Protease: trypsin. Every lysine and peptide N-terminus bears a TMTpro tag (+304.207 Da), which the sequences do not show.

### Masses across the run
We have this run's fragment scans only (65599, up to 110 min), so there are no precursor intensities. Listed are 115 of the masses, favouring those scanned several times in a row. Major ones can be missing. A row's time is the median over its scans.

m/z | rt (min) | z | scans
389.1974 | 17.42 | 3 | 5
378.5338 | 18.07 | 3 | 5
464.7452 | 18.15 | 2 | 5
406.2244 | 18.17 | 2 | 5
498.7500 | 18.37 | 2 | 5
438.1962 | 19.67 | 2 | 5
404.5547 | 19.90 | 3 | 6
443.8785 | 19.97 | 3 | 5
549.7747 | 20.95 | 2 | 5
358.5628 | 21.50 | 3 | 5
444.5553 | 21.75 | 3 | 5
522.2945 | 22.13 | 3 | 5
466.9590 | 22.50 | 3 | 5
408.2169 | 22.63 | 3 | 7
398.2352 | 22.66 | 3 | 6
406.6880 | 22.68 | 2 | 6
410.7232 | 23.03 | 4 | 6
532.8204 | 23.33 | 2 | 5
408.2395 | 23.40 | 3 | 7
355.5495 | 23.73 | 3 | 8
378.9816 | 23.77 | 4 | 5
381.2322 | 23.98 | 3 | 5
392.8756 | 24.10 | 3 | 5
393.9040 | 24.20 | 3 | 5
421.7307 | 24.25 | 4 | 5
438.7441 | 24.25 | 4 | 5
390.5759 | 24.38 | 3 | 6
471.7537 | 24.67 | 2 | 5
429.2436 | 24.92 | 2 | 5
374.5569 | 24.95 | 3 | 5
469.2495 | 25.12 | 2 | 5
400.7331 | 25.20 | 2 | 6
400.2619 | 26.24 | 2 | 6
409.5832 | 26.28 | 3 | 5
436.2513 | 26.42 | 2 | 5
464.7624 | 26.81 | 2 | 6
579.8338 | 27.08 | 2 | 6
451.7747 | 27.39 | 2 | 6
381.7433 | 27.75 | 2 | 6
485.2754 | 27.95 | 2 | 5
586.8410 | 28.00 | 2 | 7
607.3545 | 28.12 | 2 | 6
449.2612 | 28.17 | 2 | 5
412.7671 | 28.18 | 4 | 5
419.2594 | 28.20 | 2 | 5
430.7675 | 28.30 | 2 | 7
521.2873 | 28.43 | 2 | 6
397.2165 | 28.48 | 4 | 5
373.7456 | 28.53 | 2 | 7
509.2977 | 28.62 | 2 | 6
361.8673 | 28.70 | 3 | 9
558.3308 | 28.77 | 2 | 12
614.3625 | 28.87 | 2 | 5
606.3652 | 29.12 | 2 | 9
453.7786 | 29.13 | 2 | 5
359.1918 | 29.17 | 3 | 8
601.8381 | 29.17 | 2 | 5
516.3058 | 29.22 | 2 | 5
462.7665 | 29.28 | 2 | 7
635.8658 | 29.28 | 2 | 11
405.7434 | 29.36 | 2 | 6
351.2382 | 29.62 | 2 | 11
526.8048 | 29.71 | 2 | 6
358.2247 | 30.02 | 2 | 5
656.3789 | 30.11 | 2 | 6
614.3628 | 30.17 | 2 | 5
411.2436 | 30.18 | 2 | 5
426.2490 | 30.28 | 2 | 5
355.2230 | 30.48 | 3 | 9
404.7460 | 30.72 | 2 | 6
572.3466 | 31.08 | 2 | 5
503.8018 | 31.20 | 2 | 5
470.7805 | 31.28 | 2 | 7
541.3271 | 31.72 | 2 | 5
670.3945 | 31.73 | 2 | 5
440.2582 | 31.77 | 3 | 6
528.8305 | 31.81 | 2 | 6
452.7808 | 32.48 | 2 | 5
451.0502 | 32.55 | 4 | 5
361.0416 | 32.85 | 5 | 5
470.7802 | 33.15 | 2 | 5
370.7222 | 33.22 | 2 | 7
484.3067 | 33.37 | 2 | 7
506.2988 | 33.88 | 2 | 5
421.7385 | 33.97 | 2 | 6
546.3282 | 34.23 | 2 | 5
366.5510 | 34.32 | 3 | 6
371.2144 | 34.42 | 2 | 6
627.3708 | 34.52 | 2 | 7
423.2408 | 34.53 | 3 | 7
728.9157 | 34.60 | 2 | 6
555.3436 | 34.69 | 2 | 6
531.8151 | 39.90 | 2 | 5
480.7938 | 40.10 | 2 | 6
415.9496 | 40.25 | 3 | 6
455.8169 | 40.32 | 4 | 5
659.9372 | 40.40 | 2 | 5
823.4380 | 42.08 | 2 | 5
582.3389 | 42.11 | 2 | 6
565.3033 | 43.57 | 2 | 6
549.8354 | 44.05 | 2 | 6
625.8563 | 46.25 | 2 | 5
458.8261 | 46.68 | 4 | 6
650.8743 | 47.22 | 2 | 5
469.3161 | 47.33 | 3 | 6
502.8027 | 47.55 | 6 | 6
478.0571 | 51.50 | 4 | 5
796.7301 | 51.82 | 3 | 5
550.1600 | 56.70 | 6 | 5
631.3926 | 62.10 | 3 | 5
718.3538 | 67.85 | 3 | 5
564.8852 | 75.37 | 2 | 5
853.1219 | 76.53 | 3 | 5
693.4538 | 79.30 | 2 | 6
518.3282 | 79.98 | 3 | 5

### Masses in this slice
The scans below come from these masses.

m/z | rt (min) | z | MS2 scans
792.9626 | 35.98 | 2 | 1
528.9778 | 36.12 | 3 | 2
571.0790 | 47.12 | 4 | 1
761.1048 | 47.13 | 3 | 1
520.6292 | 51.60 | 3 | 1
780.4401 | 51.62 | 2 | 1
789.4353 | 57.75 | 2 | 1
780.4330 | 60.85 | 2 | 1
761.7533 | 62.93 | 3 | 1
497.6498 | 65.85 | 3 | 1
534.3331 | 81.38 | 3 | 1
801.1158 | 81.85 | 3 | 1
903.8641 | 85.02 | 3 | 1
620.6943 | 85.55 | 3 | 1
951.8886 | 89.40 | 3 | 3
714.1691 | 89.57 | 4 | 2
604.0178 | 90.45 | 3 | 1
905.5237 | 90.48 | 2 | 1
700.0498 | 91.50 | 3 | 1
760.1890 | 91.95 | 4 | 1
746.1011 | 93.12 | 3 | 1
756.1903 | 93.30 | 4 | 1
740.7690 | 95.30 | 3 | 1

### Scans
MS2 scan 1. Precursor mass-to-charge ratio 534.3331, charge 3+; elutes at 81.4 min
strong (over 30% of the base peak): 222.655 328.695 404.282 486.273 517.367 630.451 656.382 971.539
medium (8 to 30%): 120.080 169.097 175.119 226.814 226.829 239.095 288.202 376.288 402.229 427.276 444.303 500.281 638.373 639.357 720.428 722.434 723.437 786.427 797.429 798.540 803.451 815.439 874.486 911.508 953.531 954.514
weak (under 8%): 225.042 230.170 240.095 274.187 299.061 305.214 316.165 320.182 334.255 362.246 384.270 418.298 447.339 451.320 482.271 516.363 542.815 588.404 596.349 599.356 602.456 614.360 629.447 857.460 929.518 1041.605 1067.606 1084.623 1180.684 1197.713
Peptide: VLLPAFPDIRR, probability 0.99
Identified fragments: 120.08 = imm(F), 169.10 = int. PA, 175.12 = y1, 222.66 = y3++, 305.21 = tag ion, 316.17 = int. PAF, 320.18 = y5-NH3++, 328.70 = y5++, 376.29 = a1, 402.23 = y6++, 404.28 = b1, 427.28 = y3-NH3, 444.30 = y3, 482.27 = int. PDIR, 486.27 = y8++, 517.37 = b2, 542.82 = y9++, 599.36 = y10++, 602.46 = a3, 630.45 = b3, 638.37 = y5-H2O, 639.36 = y5-NH3, 656.38 = y5, 786.43 = y6-NH3, 798.54 = b5, 803.45 = y6, 857.46 = y7-NH3, 874.49 = y7, 953.53 = y8-H2O, 954.51 = y8-NH3, 971.54 = y8, 1067.61 = y9-NH3, 1084.62 = y9, 1180.68 = y10-NH3, 1197.71 = y10

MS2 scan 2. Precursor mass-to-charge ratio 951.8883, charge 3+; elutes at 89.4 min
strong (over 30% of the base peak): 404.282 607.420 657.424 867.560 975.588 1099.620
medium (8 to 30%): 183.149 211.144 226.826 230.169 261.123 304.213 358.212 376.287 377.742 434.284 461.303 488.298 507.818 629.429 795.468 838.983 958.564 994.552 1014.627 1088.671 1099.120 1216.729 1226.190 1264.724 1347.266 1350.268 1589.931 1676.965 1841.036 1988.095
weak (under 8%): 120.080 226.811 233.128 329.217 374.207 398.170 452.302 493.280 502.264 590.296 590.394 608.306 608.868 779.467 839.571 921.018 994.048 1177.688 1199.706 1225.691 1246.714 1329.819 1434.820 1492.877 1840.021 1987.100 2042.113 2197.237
Peptide: VGPVPIFYSPYLQLPVGDKR, probability 0.99
Identified fragments: 120.08 = imm(F), 183.15 = int. PI-CO, 211.14 = int. PI, 233.13 = int. PY-CO, 261.12 = int. PY, 304.21 = y2++, 358.21 = int. PIF, 374.21 = int. PYL, 376.29 = a1, 398.17 = int. FYS, 404.28 = b1, 461.30 = b2, 488.30 = y6++, 502.26 = int. PYLQ, 590.39 = y2-NH3, 607.42 = y2, 608.31 = int. PIFYS, 608.87 = y8++, 629.43 = a4, 657.42 = b4, 779.47 = y4, 795.47 = y11++, 838.98 = y12++, 839.57 = a6, 867.56 = b6, 958.56 = y6-NH3, 975.59 = y6, 994.05 = y14++, 994.55 = y14++ isotope, 1014.63 = b7, 1088.67 = y7, 1099.12 = y16++, 1099.62 = y16++ isotope, 1177.69 = b8, 1199.71 = y8-NH3, 1216.73 = y8, 1225.69 = y19++, 1246.71 = b9-H2O, 1264.72 = b9, 1329.82 = y9, 1492.88 = y10, 1589.93 = y11, 1676.97 = y12, 1840.02 = y13, 1841.04 = y13 isotope, 1987.10 = y14, 1988.10 = y14 isotope, 2197.24 = y16

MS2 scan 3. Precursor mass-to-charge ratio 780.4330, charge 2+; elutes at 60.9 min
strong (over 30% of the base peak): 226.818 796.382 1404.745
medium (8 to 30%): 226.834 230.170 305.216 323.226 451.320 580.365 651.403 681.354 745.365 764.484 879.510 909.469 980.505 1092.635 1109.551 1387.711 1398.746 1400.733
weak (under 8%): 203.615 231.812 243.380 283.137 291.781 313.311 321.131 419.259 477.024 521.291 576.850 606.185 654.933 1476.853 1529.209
Peptide: NFDDIAEK, probability 0.99
Identified fragments: 305.22 = tag ion, 419.26 = b1, 451.32 = y1, 580.37 = y2, 651.40 = y3, 681.35 = b3, 764.48 = y4, 796.38 = b4, 879.51 = y5, 909.47 = b5, 980.51 = b6, 1109.55 = b7

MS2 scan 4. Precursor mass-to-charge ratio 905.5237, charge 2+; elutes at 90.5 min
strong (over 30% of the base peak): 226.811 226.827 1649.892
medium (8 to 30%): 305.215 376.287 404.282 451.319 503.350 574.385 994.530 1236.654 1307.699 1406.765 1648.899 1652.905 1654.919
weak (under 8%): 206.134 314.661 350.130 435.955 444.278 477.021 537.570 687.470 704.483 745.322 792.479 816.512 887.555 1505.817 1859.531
Peptide: VVALEAYLSSLNAR, probability 0.90
Identified fragments: 305.22 = tag ion, 376.29 = a1, 404.28 = b1, 503.35 = b2, 574.39 = b3, 687.47 = b4, 816.51 = b5, 887.56 = b6, 994.53 = y9, 1236.65 = y11, 1307.70 = y12, 1406.77 = y13

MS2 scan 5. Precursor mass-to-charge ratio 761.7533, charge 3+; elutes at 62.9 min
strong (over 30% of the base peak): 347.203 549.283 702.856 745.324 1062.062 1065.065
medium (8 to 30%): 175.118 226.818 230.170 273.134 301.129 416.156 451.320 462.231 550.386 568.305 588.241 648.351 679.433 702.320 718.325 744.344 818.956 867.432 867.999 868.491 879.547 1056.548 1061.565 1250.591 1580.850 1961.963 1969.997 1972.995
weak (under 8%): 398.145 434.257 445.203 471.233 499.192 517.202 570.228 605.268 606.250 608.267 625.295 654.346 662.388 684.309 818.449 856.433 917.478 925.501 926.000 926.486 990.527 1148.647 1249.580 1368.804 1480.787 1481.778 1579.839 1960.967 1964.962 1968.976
Peptide: Q(deam)DVPSFRPGDTVEVK, probability 0.99
Identified fragments: 434.26 = b1, 451.32 = y1, 549.28 = b2, 550.39 = y2, 568.31 = b7++, 648.35 = b3, 679.43 = y3, 702.86 = b10++, 818.45 = y12++, 818.96 = y12++ isotope, 867.43 = b13++, 879.55 = y5, 925.50 = y14++, 926.00 = y14++ isotope, 1148.65 = y8

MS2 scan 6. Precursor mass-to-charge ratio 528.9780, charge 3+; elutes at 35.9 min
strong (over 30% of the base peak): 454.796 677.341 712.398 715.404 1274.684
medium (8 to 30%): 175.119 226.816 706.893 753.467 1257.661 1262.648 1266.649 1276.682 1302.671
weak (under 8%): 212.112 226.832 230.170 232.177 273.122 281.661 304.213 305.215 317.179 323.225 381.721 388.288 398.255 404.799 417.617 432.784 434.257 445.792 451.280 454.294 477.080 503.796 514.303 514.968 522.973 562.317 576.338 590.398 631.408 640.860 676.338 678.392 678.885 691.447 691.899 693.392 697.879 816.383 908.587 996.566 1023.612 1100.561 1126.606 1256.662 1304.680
Peptide: EQDISTKR, probability 0.99
Identified fragments: 175.12 = y1, 304.21 = y2++, 305.22 = tag ion, 398.26 = y4++, 434.26 = b1, 445.79 = y5-H2O++, 454.80 = y5++, 503.80 = y6-NH3++, 522.97 = prec-H2O+++, 562.32 = b2, 576.34 = y7++, 590.40 = y2-NH3, 677.34 = b3, 691.45 = y3-NH3, 908.59 = y5, 1023.61 = y6

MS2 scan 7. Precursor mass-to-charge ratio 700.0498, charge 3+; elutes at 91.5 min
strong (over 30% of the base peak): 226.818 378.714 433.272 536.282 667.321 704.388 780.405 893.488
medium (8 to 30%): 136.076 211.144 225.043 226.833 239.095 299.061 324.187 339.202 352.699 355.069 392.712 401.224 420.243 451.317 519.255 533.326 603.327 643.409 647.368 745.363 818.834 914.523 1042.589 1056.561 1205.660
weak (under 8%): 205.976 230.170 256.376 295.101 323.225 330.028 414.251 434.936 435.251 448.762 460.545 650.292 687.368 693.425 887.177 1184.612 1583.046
Peptide: DLNGPLQYLLMPTYR, probability 0.99
Identified fragments: 136.08 = imm(Y), 211.14 = int. PL, 339.20 = int. PLQ, 420.24 = b1, 519.26 = y4-NH3, 533.33 = b2, 536.28 = y4, 647.37 = b3, 650.29 = y5-NH3, 667.32 = y5, 687.37 = b4-NH3, 704.39 = b4, 780.41 = y6, 893.49 = y7, 914.52 = b6, 1042.59 = b7, 1056.56 = y8, 1184.61 = y9, 1205.66 = b8

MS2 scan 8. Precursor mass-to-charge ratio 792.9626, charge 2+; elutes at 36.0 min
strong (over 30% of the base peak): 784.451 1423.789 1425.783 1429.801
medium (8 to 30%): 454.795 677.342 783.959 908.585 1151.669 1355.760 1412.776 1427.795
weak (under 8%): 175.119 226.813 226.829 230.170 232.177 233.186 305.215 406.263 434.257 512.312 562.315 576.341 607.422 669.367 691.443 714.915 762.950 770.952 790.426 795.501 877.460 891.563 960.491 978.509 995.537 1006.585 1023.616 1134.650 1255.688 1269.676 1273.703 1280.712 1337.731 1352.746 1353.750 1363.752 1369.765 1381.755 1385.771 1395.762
The same neutral mass as scan 6, in a different charge state and at about the same time. The peaks in common include scan 6's b1, b2, b3, y1, y5, y5++, y6 and y7++.
Peptide: EQDISTKR, probability 0.99
Identified fragments: 175.12 = y1, 305.22 = tag ion, 406.26 = a1, 434.26 = b1, 454.80 = y5++, 512.31 = y6++, 562.32 = b2, 576.34 = y7++, 607.42 = y2, 677.34 = b3, 691.44 = y3-NH3, 783.96 = prec-H2O++, 784.45 = prec-NH3++, 790.43 = b4, 795.50 = y4, 877.46 = b5, 891.56 = y5-NH3, 908.59 = y5, 960.49 = b6-H2O, 978.51 = b6, 1006.59 = y6-NH3, 1023.62 = y6, 1134.65 = y7-NH3, 1151.67 = y7

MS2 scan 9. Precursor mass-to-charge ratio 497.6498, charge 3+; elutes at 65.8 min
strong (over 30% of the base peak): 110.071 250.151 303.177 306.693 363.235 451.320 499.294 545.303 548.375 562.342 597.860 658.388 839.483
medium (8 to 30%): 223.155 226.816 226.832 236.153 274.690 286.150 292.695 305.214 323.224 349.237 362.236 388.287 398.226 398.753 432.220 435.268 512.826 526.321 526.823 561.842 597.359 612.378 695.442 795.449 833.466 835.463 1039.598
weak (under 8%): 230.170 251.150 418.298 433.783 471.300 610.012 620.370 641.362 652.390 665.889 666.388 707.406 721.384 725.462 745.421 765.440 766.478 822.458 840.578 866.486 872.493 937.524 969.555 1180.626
Peptide: GHLLAFPK, probability 0.99
Identified fragments: 110.07 = imm(H), 223.16 = int. HL-CO, 250.15 = b2++, 251.15 = int. HL, 274.69 = y2++, 305.21 = tag ion, 306.69 = b3++, 362.24 = b1, 363.24 = b4++, 398.75 = b5++, 435.27 = int. HLLA, 451.32 = y1, 471.30 = a2, 499.29 = b2, 548.38 = y2, 612.38 = b3, 695.44 = y3, 725.46 = b4, 766.48 = y4

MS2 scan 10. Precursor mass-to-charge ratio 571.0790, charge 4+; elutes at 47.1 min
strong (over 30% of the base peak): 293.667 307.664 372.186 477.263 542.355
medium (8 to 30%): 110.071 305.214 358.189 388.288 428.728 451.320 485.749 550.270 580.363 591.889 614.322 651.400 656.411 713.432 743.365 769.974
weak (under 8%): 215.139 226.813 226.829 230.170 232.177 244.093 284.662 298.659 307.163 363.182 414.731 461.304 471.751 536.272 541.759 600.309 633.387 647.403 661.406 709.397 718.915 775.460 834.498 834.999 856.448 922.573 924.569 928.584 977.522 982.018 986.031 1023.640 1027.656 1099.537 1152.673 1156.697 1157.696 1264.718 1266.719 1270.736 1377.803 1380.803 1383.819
Peptide: GDHELNEVKAEK, probability 0.99
Identified fragments: 110.07 = imm(H), 244.09 = int. NE, 298.66 = b3-H2O++, 305.21 = tag ion, 307.66 = b3++, 363.18 = b4-H2O++, 372.19 = b4++, 428.73 = b5++, 451.32 = y1, 477.26 = b2, 485.75 = b6++, 541.76 = b7-NH3++, 542.36 = y4++, 550.27 = b7++, 580.36 = y2, 591.89 = y5++, 614.32 = b3, 633.39 = y3-H2O, 647.40 = y6-H2O++, 651.40 = y3, 656.41 = y6++, 713.43 = y7++, 743.37 = b4, 769.97 = y8++, 775.46 = int. NEVK, 834.50 = y9++, 835.00 = y9++ isotope, 856.45 = b5, 1099.54 = b7

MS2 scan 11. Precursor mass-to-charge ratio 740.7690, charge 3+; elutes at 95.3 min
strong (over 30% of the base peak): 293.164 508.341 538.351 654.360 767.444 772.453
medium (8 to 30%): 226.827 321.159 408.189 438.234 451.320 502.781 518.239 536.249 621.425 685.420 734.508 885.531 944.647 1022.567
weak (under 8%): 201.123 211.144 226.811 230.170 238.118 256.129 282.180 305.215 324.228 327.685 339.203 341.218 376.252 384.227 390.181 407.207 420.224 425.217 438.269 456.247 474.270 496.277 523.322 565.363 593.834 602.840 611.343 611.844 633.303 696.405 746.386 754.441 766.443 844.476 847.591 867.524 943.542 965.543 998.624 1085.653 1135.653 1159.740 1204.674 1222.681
Peptide: AFMLPTGLSLLSFSK, probability 0.99
Identified fragments: 201.12 = int. LS, 211.14 = int. LP, 238.12 = int. PTG-H2O, 256.13 = int. PTG, 305.22 = tag ion, 376.25 = b1, 451.32 = y1, 456.25 = int. PTGLS, 523.32 = b2, 538.35 = y2, 654.36 = b3, 685.42 = y3, 754.44 = y4-H2O, 767.44 = b4, 772.45 = y4, 867.52 = y5-H2O, 885.53 = y5, 965.54 = b6, 998.62 = y6, 1022.57 = b7, 1085.65 = y7, 1135.65 = b8, 1204.67 = b9-H2O, 1222.68 = b9

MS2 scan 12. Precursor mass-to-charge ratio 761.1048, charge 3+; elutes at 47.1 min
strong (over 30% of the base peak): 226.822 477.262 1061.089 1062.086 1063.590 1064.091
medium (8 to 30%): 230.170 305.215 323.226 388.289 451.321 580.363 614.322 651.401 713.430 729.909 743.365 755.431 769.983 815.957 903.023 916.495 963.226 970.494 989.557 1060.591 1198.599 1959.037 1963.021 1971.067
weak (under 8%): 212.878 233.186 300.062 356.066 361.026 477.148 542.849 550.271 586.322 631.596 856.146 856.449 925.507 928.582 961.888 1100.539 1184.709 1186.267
Same neutral mass as scan 10, in a different charge state and at about the same time. The peaks in common include scan 10's b3, b4, b5, b7++, y1, y2, y3 and y7++.
Peptide: GDHELNEVKAEK, probability 0.99
Identified fragments: 305.22 = tag ion, 451.32 = y1, 477.26 = b2, 550.27 = b7++, 580.36 = y2, 586.32 = a3, 614.32 = b3, 651.40 = y3, 713.43 = y7++, 743.37 = b4, 755.43 = prec-NH3+++, 815.96 = b9++, 856.45 = b5, 903.02 = y10++, 970.49 = b6, 1198.60 = b8

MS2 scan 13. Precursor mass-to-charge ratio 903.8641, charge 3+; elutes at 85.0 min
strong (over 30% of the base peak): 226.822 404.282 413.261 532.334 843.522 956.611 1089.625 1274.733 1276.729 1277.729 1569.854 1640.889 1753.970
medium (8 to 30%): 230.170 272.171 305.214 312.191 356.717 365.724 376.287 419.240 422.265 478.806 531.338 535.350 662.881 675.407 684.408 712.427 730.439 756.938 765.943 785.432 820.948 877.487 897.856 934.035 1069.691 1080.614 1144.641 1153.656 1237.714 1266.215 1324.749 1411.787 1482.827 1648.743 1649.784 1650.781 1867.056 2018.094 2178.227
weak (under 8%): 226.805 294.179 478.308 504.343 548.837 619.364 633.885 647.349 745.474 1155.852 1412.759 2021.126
Peptide: VQPTIILASASSTGKDLFPR, probability 0.99
Identified fragments: 272.17 = y2, 294.18 = int. PTI-H2O, 305.21 = tag ion, 312.19 = int. PTI, 376.29 = a1, 404.28 = b1, 419.24 = y3, 504.34 = a2, 532.33 = b2, 619.36 = y8++, 647.35 = y5, 662.88 = y9++, 712.43 = b4-H2O, 730.44 = b4, 785.43 = y12++, 820.95 = y13++, 843.52 = b5, 877.49 = y14++, 897.86 = prec-H2O+++, 934.04 = y15++, 956.61 = b6, 1069.69 = b7, 1080.61 = b16-H2O++, 1089.63 = b16++, 1144.64 = y19-H2O++, 1153.66 = y19++, 1237.71 = y8, 1324.75 = y9, 1411.79 = y10, 1482.83 = y11, 1569.85 = y12, 1640.89 = y13, 1753.97 = y14, 1867.06 = y15, 2178.23 = b16

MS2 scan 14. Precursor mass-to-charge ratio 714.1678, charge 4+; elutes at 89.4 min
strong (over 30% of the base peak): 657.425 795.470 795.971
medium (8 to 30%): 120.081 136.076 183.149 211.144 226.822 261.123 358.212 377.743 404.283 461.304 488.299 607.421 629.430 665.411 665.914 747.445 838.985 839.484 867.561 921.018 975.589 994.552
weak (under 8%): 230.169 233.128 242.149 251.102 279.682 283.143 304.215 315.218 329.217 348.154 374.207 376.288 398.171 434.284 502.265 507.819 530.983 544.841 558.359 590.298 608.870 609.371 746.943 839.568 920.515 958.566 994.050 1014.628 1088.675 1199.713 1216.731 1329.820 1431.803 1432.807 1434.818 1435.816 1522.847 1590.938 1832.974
The same neutral mass as scan 2, in a different charge state and at about the same time. Shared peaks include that scan's y6++, y7, y8, y8++, y9, y11++, y12++ and y14++.
Peptide: VGPVPIFYSPYLQLPVGDKR, probability 0.99
Identified fragments: 120.08 = imm(F), 136.08 = imm(Y), 183.15 = int. PI-CO, 211.14 = int. PI, 233.13 = int. PY-CO, 242.15 = int. LQ, 251.10 = int. YS, 261.12 = int. PY, 304.22 = y2++, 348.15 = int. YSP, 358.21 = int. PIF, 374.21 = int. PYL, 376.29 = a1, 398.17 = int. FYS, 404.28 = b1, 461.30 = b2, 488.30 = y6++, 502.27 = int. PYLQ, 544.84 = y7++, 558.36 = b3, 607.42 = y2, 608.87 = y8++, 609.37 = y8++ isotope, 629.43 = a4, 657.43 = b4, 665.41 = y9++, 665.91 = y9++ isotope, 746.94 = y10++, 747.45 = y10++ isotope, 795.47 = y11++, 795.97 = y11++ isotope, 838.99 = y12++, 839.48 = y12++ isotope, 839.57 = a6, 867.56 = b6, 920.52 = y13++, 958.57 = y6-NH3, 975.59 = y6, 994.05 = y14++, 1014.63 = b7, 1088.68 = y7, 1199.71 = y8-NH3, 1216.73 = y8, 1329.82 = y9

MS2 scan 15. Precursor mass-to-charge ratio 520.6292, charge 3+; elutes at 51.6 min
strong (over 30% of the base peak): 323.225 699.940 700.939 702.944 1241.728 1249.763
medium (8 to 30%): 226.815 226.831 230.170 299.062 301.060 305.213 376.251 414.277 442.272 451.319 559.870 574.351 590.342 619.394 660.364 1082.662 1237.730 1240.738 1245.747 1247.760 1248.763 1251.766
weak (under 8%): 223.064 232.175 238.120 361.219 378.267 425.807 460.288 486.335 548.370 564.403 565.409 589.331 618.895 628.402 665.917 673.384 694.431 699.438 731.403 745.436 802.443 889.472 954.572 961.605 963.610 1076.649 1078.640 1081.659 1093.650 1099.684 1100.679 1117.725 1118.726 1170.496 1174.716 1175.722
Peptide: APTPSAAAEVVSR, probability 0.90
Identified fragments: 305.21 = tag ion, 361.22 = y3, 376.25 = b1, 442.27 = y4-H2O, 460.29 = y4, 574.35 = b3, 589.33 = y5, 660.36 = y6, 731.40 = y7, 802.44 = y8, 889.47 = y9

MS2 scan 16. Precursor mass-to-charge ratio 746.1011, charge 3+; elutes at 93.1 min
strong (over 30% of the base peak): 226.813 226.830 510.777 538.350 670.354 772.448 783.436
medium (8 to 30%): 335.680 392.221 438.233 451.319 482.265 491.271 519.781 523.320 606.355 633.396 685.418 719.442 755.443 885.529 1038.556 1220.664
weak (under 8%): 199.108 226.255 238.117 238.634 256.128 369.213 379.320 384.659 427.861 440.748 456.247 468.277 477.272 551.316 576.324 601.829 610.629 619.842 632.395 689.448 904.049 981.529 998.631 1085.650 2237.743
Against scan 11, the neutral mass is about 16.00 Da heavier. The peaks in common include scan 11's b2, y1, y2, y3, y4, y5 and y7. Shifted by that mass: scan 11's b3 to 670.35, b4 to 783.44, b6 to 981.53, b7 to 1038.56.
Peptide: AFM(ox)LPTGLSLLSFSK, probability 0.99
Identified fragments: 199.11 = int. PT, 238.12 = int. PTG-H2O, 256.13 = int. PTG, 369.21 = int. LPTG, 451.32 = y1, 456.25 = int. PTGLS, 523.32 = b2, 538.35 = y2, 606.36 = b3-CH4SO, 670.35 = b3, 685.42 = y3, 719.44 = b4-CH4SO, 755.44 = a4, 772.45 = y4, 783.44 = b4, 885.53 = y5, 981.53 = b6, 1038.56 = b7, 1085.65 = y7, 1220.66 = b9-H2O

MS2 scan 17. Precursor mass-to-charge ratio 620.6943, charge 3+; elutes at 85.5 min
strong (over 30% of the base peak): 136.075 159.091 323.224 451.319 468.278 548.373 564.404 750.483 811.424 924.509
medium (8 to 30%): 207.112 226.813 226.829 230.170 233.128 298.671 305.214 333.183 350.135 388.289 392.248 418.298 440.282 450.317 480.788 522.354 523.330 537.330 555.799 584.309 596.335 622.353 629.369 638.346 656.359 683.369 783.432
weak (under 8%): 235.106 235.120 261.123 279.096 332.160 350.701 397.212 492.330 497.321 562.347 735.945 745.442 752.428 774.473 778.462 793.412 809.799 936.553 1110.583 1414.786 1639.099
Peptide: YQSQLWWIK, probability 0.99
Identified fragments: 136.08 = imm(Y), 159.09 = imm(W), 305.21 = tag ion, 440.28 = a1, 451.32 = y1, 468.28 = b1, 564.40 = y2, 596.34 = b2, 683.37 = b3, 750.48 = y3, 783.43 = a4, 793.41 = b4-H2O, 811.42 = b4, 924.51 = b5, 936.55 = y4, 1110.58 = b6

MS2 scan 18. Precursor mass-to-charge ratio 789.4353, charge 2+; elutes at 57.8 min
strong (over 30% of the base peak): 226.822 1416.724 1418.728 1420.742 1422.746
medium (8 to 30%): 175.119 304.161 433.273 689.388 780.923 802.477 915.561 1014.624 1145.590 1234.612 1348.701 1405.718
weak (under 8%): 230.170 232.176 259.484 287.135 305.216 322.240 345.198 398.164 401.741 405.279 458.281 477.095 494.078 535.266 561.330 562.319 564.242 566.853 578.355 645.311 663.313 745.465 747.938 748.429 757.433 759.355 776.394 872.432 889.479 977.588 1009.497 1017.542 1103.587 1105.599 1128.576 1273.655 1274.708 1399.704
Peptide: QQQLIVMEER, probability 0.99
Identified fragments: 175.12 = y1, 287.14 = y2-NH3, 304.16 = y2, 305.22 = tag ion, 405.28 = a1, 433.27 = b1, 561.33 = b2, 564.24 = y4, 663.31 = y5, 689.39 = b3, 776.39 = y6, 780.92 = prec-NH3++, 802.48 = b4, 889.48 = y7, 915.56 = b5, 1014.62 = b6, 1017.54 = y8, 1128.58 = y9-NH3, 1145.59 = y9, 1274.71 = b8

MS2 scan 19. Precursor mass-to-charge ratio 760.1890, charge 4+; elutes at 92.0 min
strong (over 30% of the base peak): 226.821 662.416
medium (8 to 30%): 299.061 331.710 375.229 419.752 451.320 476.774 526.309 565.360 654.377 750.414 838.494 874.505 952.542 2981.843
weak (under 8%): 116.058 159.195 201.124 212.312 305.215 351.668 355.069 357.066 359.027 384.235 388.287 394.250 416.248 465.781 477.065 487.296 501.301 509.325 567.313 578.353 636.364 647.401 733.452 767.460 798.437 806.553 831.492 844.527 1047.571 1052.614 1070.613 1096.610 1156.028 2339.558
Peptide: TFTIANVIADLQRPTM(ox)VLAPNK, probability 0.90
Identified fragments: 305.22 = tag ion, 331.71 = y3++, 451.32 = y1, 565.36 = y2, 636.36 = b3-H2O, 654.38 = b3, 662.42 = y3, 733.45 = y4, 767.46 = b4, 838.49 = b5, 874.51 = b13++, 952.54 = b6, 1096.61 = b17++

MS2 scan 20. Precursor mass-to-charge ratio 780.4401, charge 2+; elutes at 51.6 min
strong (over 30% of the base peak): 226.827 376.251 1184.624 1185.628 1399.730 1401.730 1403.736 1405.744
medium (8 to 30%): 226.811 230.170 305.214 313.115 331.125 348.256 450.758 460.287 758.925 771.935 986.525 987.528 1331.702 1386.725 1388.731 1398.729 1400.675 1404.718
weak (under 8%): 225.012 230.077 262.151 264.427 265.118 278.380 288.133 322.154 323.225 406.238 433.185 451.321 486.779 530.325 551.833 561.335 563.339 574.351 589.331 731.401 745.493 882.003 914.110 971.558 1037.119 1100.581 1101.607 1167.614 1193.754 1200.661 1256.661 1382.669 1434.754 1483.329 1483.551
Same neutral mass as scan 15, at another charge and at about the same time. Recurring here: that scan's b1, b3, y4, y5 and y7.
Peptide: APTPSAAAEVVSR, probability 0.99
Identified fragments: 262.15 = y2, 305.21 = tag ion, 348.26 = a1, 376.25 = b1, 460.29 = y4, 574.35 = b3, 589.33 = y5, 731.40 = y7, 986.53 = y10, 1100.58 = b9, 1184.62 = y12

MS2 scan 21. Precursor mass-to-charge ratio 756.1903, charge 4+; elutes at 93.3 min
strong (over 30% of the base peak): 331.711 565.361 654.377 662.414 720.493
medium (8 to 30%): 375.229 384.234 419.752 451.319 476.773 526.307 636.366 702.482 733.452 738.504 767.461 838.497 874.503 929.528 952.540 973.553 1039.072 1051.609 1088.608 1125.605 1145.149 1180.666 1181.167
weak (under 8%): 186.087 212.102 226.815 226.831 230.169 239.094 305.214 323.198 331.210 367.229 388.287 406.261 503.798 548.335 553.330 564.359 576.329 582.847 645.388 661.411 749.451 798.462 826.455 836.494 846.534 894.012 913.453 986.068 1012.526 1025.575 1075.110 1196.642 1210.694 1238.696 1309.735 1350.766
Relative to scan 19, this peptide measures about 15.99 Da lighter. Shared peaks include that scan's b5, b6, b13++, y1, y2, y3, y3++ and y4. Moved by the same mass, divided by the ion's charge: scan 19's b17++ to 1088.61.
Peptide: TFTIANVIADLQRPTMVLAPNK, probability 0.99
Identified fragments: 186.09 = int. AN, 212.10 = int. PN, 305.21 = tag ion, 323.20 = y3-NH3++, 331.71 = y3++, 367.23 = y4++, 406.26 = b1, 451.32 = y1, 548.34 = y2-NH3, 553.33 = b2, 565.36 = y2, 636.37 = b3-H2O, 645.39 = y3-NH3, 654.38 = b3, 662.41 = y3, 733.45 = y4, 749.45 = b4-H2O, 767.46 = b4, 836.49 = y12++, 838.50 = b5, 846.53 = y5, 874.50 = b13++, 894.01 = y13++, 929.53 = y14++, 952.54 = b6, 973.55 = b15++, 986.07 = y15++, 1039.07 = b16++, 1051.61 = b7, 1088.61 = b17++, 1145.15 = b18++, 1180.67 = b19++, 1181.17 = b19++ isotope, 1350.77 = b10

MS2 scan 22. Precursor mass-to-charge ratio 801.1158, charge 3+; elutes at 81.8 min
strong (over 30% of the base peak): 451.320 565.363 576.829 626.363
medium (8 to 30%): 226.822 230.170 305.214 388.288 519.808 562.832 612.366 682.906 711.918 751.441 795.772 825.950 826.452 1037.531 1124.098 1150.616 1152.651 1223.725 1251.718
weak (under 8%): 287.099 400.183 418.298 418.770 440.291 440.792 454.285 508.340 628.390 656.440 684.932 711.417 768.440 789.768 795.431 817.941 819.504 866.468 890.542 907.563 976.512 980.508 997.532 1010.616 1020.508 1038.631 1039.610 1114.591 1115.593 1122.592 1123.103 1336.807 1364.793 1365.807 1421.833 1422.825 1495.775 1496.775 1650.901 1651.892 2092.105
Peptide: RVLYAMNVLGNDWNK, probability 0.99
Identified fragments: 287.10 = int. GND, 305.21 = tag ion, 400.18 = int. LGND, 418.77 = b4++, 451.32 = y1, 454.29 = b5++, 519.81 = b6++, 565.36 = y2, 576.83 = b7++, 626.36 = b8++, 656.44 = b3-NH3, 682.91 = b9++, 711.42 = b10++, 711.92 = b10++ isotope, 751.44 = y3, 768.44 = b11++, 819.50 = b4-NH3, 825.95 = b12++, 826.45 = b12++ isotope, 866.47 = y4, 890.54 = b5-NH3, 907.56 = b5, 980.51 = y5, 1020.51 = y6-NH3, 1037.53 = y6, 1150.62 = y7, 1152.65 = b7, 1223.73 = a8, 1251.72 = b8, 1336.81 = a9, 1364.79 = b9, 1365.81 = b9 isotope, 1421.83 = b10, 1422.83 = b10 isotope, 1650.90 = b12, 1651.89 = b12 isotope

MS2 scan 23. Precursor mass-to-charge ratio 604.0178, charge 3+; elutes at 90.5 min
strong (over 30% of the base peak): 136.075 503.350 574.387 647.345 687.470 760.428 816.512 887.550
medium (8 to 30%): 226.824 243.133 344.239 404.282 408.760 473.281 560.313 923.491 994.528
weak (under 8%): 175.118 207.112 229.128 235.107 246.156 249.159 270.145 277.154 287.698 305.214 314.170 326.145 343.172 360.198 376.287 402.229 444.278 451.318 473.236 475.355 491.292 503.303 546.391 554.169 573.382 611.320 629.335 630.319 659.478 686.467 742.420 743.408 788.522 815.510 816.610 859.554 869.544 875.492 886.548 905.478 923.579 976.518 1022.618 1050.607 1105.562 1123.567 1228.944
The same neutral mass as scan 4, in a different charge state and at about the same time. Shared peaks include that scan's b1, b2, b3, b4, b5, b6 and y9.
Peptide: VVALEAYLSSLNAR, probability 0.99
Identified fragments: 136.08 = imm(Y), 175.12 = y1, 207.11 = int. AY-CO, 229.13 = y2-NH3, 235.11 = int. AY, 243.13 = int. LE, 246.16 = y2, 249.16 = int. YL-CO, 277.15 = int. YL, 305.21 = tag ion, 314.17 = int. ALE, 343.17 = y3-NH3, 360.20 = y3, 376.29 = a1, 404.28 = b1, 473.28 = y4, 475.36 = a2, 503.35 = b2, 546.39 = a3, 560.31 = y5, 574.39 = b3, 629.34 = y6-H2O, 630.32 = y6-NH3, 647.35 = y6, 659.48 = a4, 687.47 = b4, 742.42 = y7-H2O, 743.41 = y7-NH3, 760.43 = y7, 788.52 = a5, 816.51 = b5, 859.55 = a6, 869.54 = b6-H2O, 887.55 = b6, 905.48 = y8-H2O, 923.49 = y8, 976.52 = y9-H2O, 994.53 = y9, 1022.62 = a7, 1050.61 = b7, 1105.56 = y10-H2O, 1123.57 = y10

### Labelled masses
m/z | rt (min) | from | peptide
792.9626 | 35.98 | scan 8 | EQDISTKR
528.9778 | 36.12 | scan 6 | EQDISTKR
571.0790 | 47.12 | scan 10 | GDHELNEVKAEK
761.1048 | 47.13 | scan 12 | GDHELNEVKAEK
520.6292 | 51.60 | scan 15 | APTPSAAAEVVSR
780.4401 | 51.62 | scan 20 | APTPSAAAEVVSR
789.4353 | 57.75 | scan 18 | QQQLIVMEER
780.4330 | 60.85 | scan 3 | NFDDIAEK
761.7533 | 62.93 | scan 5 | Q(deam)DVPSFRPGDTVEVK
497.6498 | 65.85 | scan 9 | GHLLAFPK
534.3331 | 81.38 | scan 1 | VLLPAFPDIRR
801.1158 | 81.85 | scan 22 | RVLYAMNVLGNDWNK
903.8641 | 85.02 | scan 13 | VQPTIILASASSTGKDLFPR
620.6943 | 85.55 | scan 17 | YQSQLWWIK
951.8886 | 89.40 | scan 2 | VGPVPIFYSPYLQLPVGDKR
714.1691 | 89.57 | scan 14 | VGPVPIFYSPYLQLPVGDKR
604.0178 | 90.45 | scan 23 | VVALEAYLSSLNAR
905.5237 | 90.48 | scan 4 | VVALEAYLSSLNAR
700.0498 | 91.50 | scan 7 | DLNGPLQYLLMPTYR
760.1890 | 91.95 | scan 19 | TFTIANVIADLQRPTM(ox)VLAPNK
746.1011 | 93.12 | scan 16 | AFM(ox)LPTGLSLLSFSK
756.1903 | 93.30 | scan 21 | TFTIANVIADLQRPTMVLAPNK
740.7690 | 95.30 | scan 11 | AFMLPTGLSLLSFSK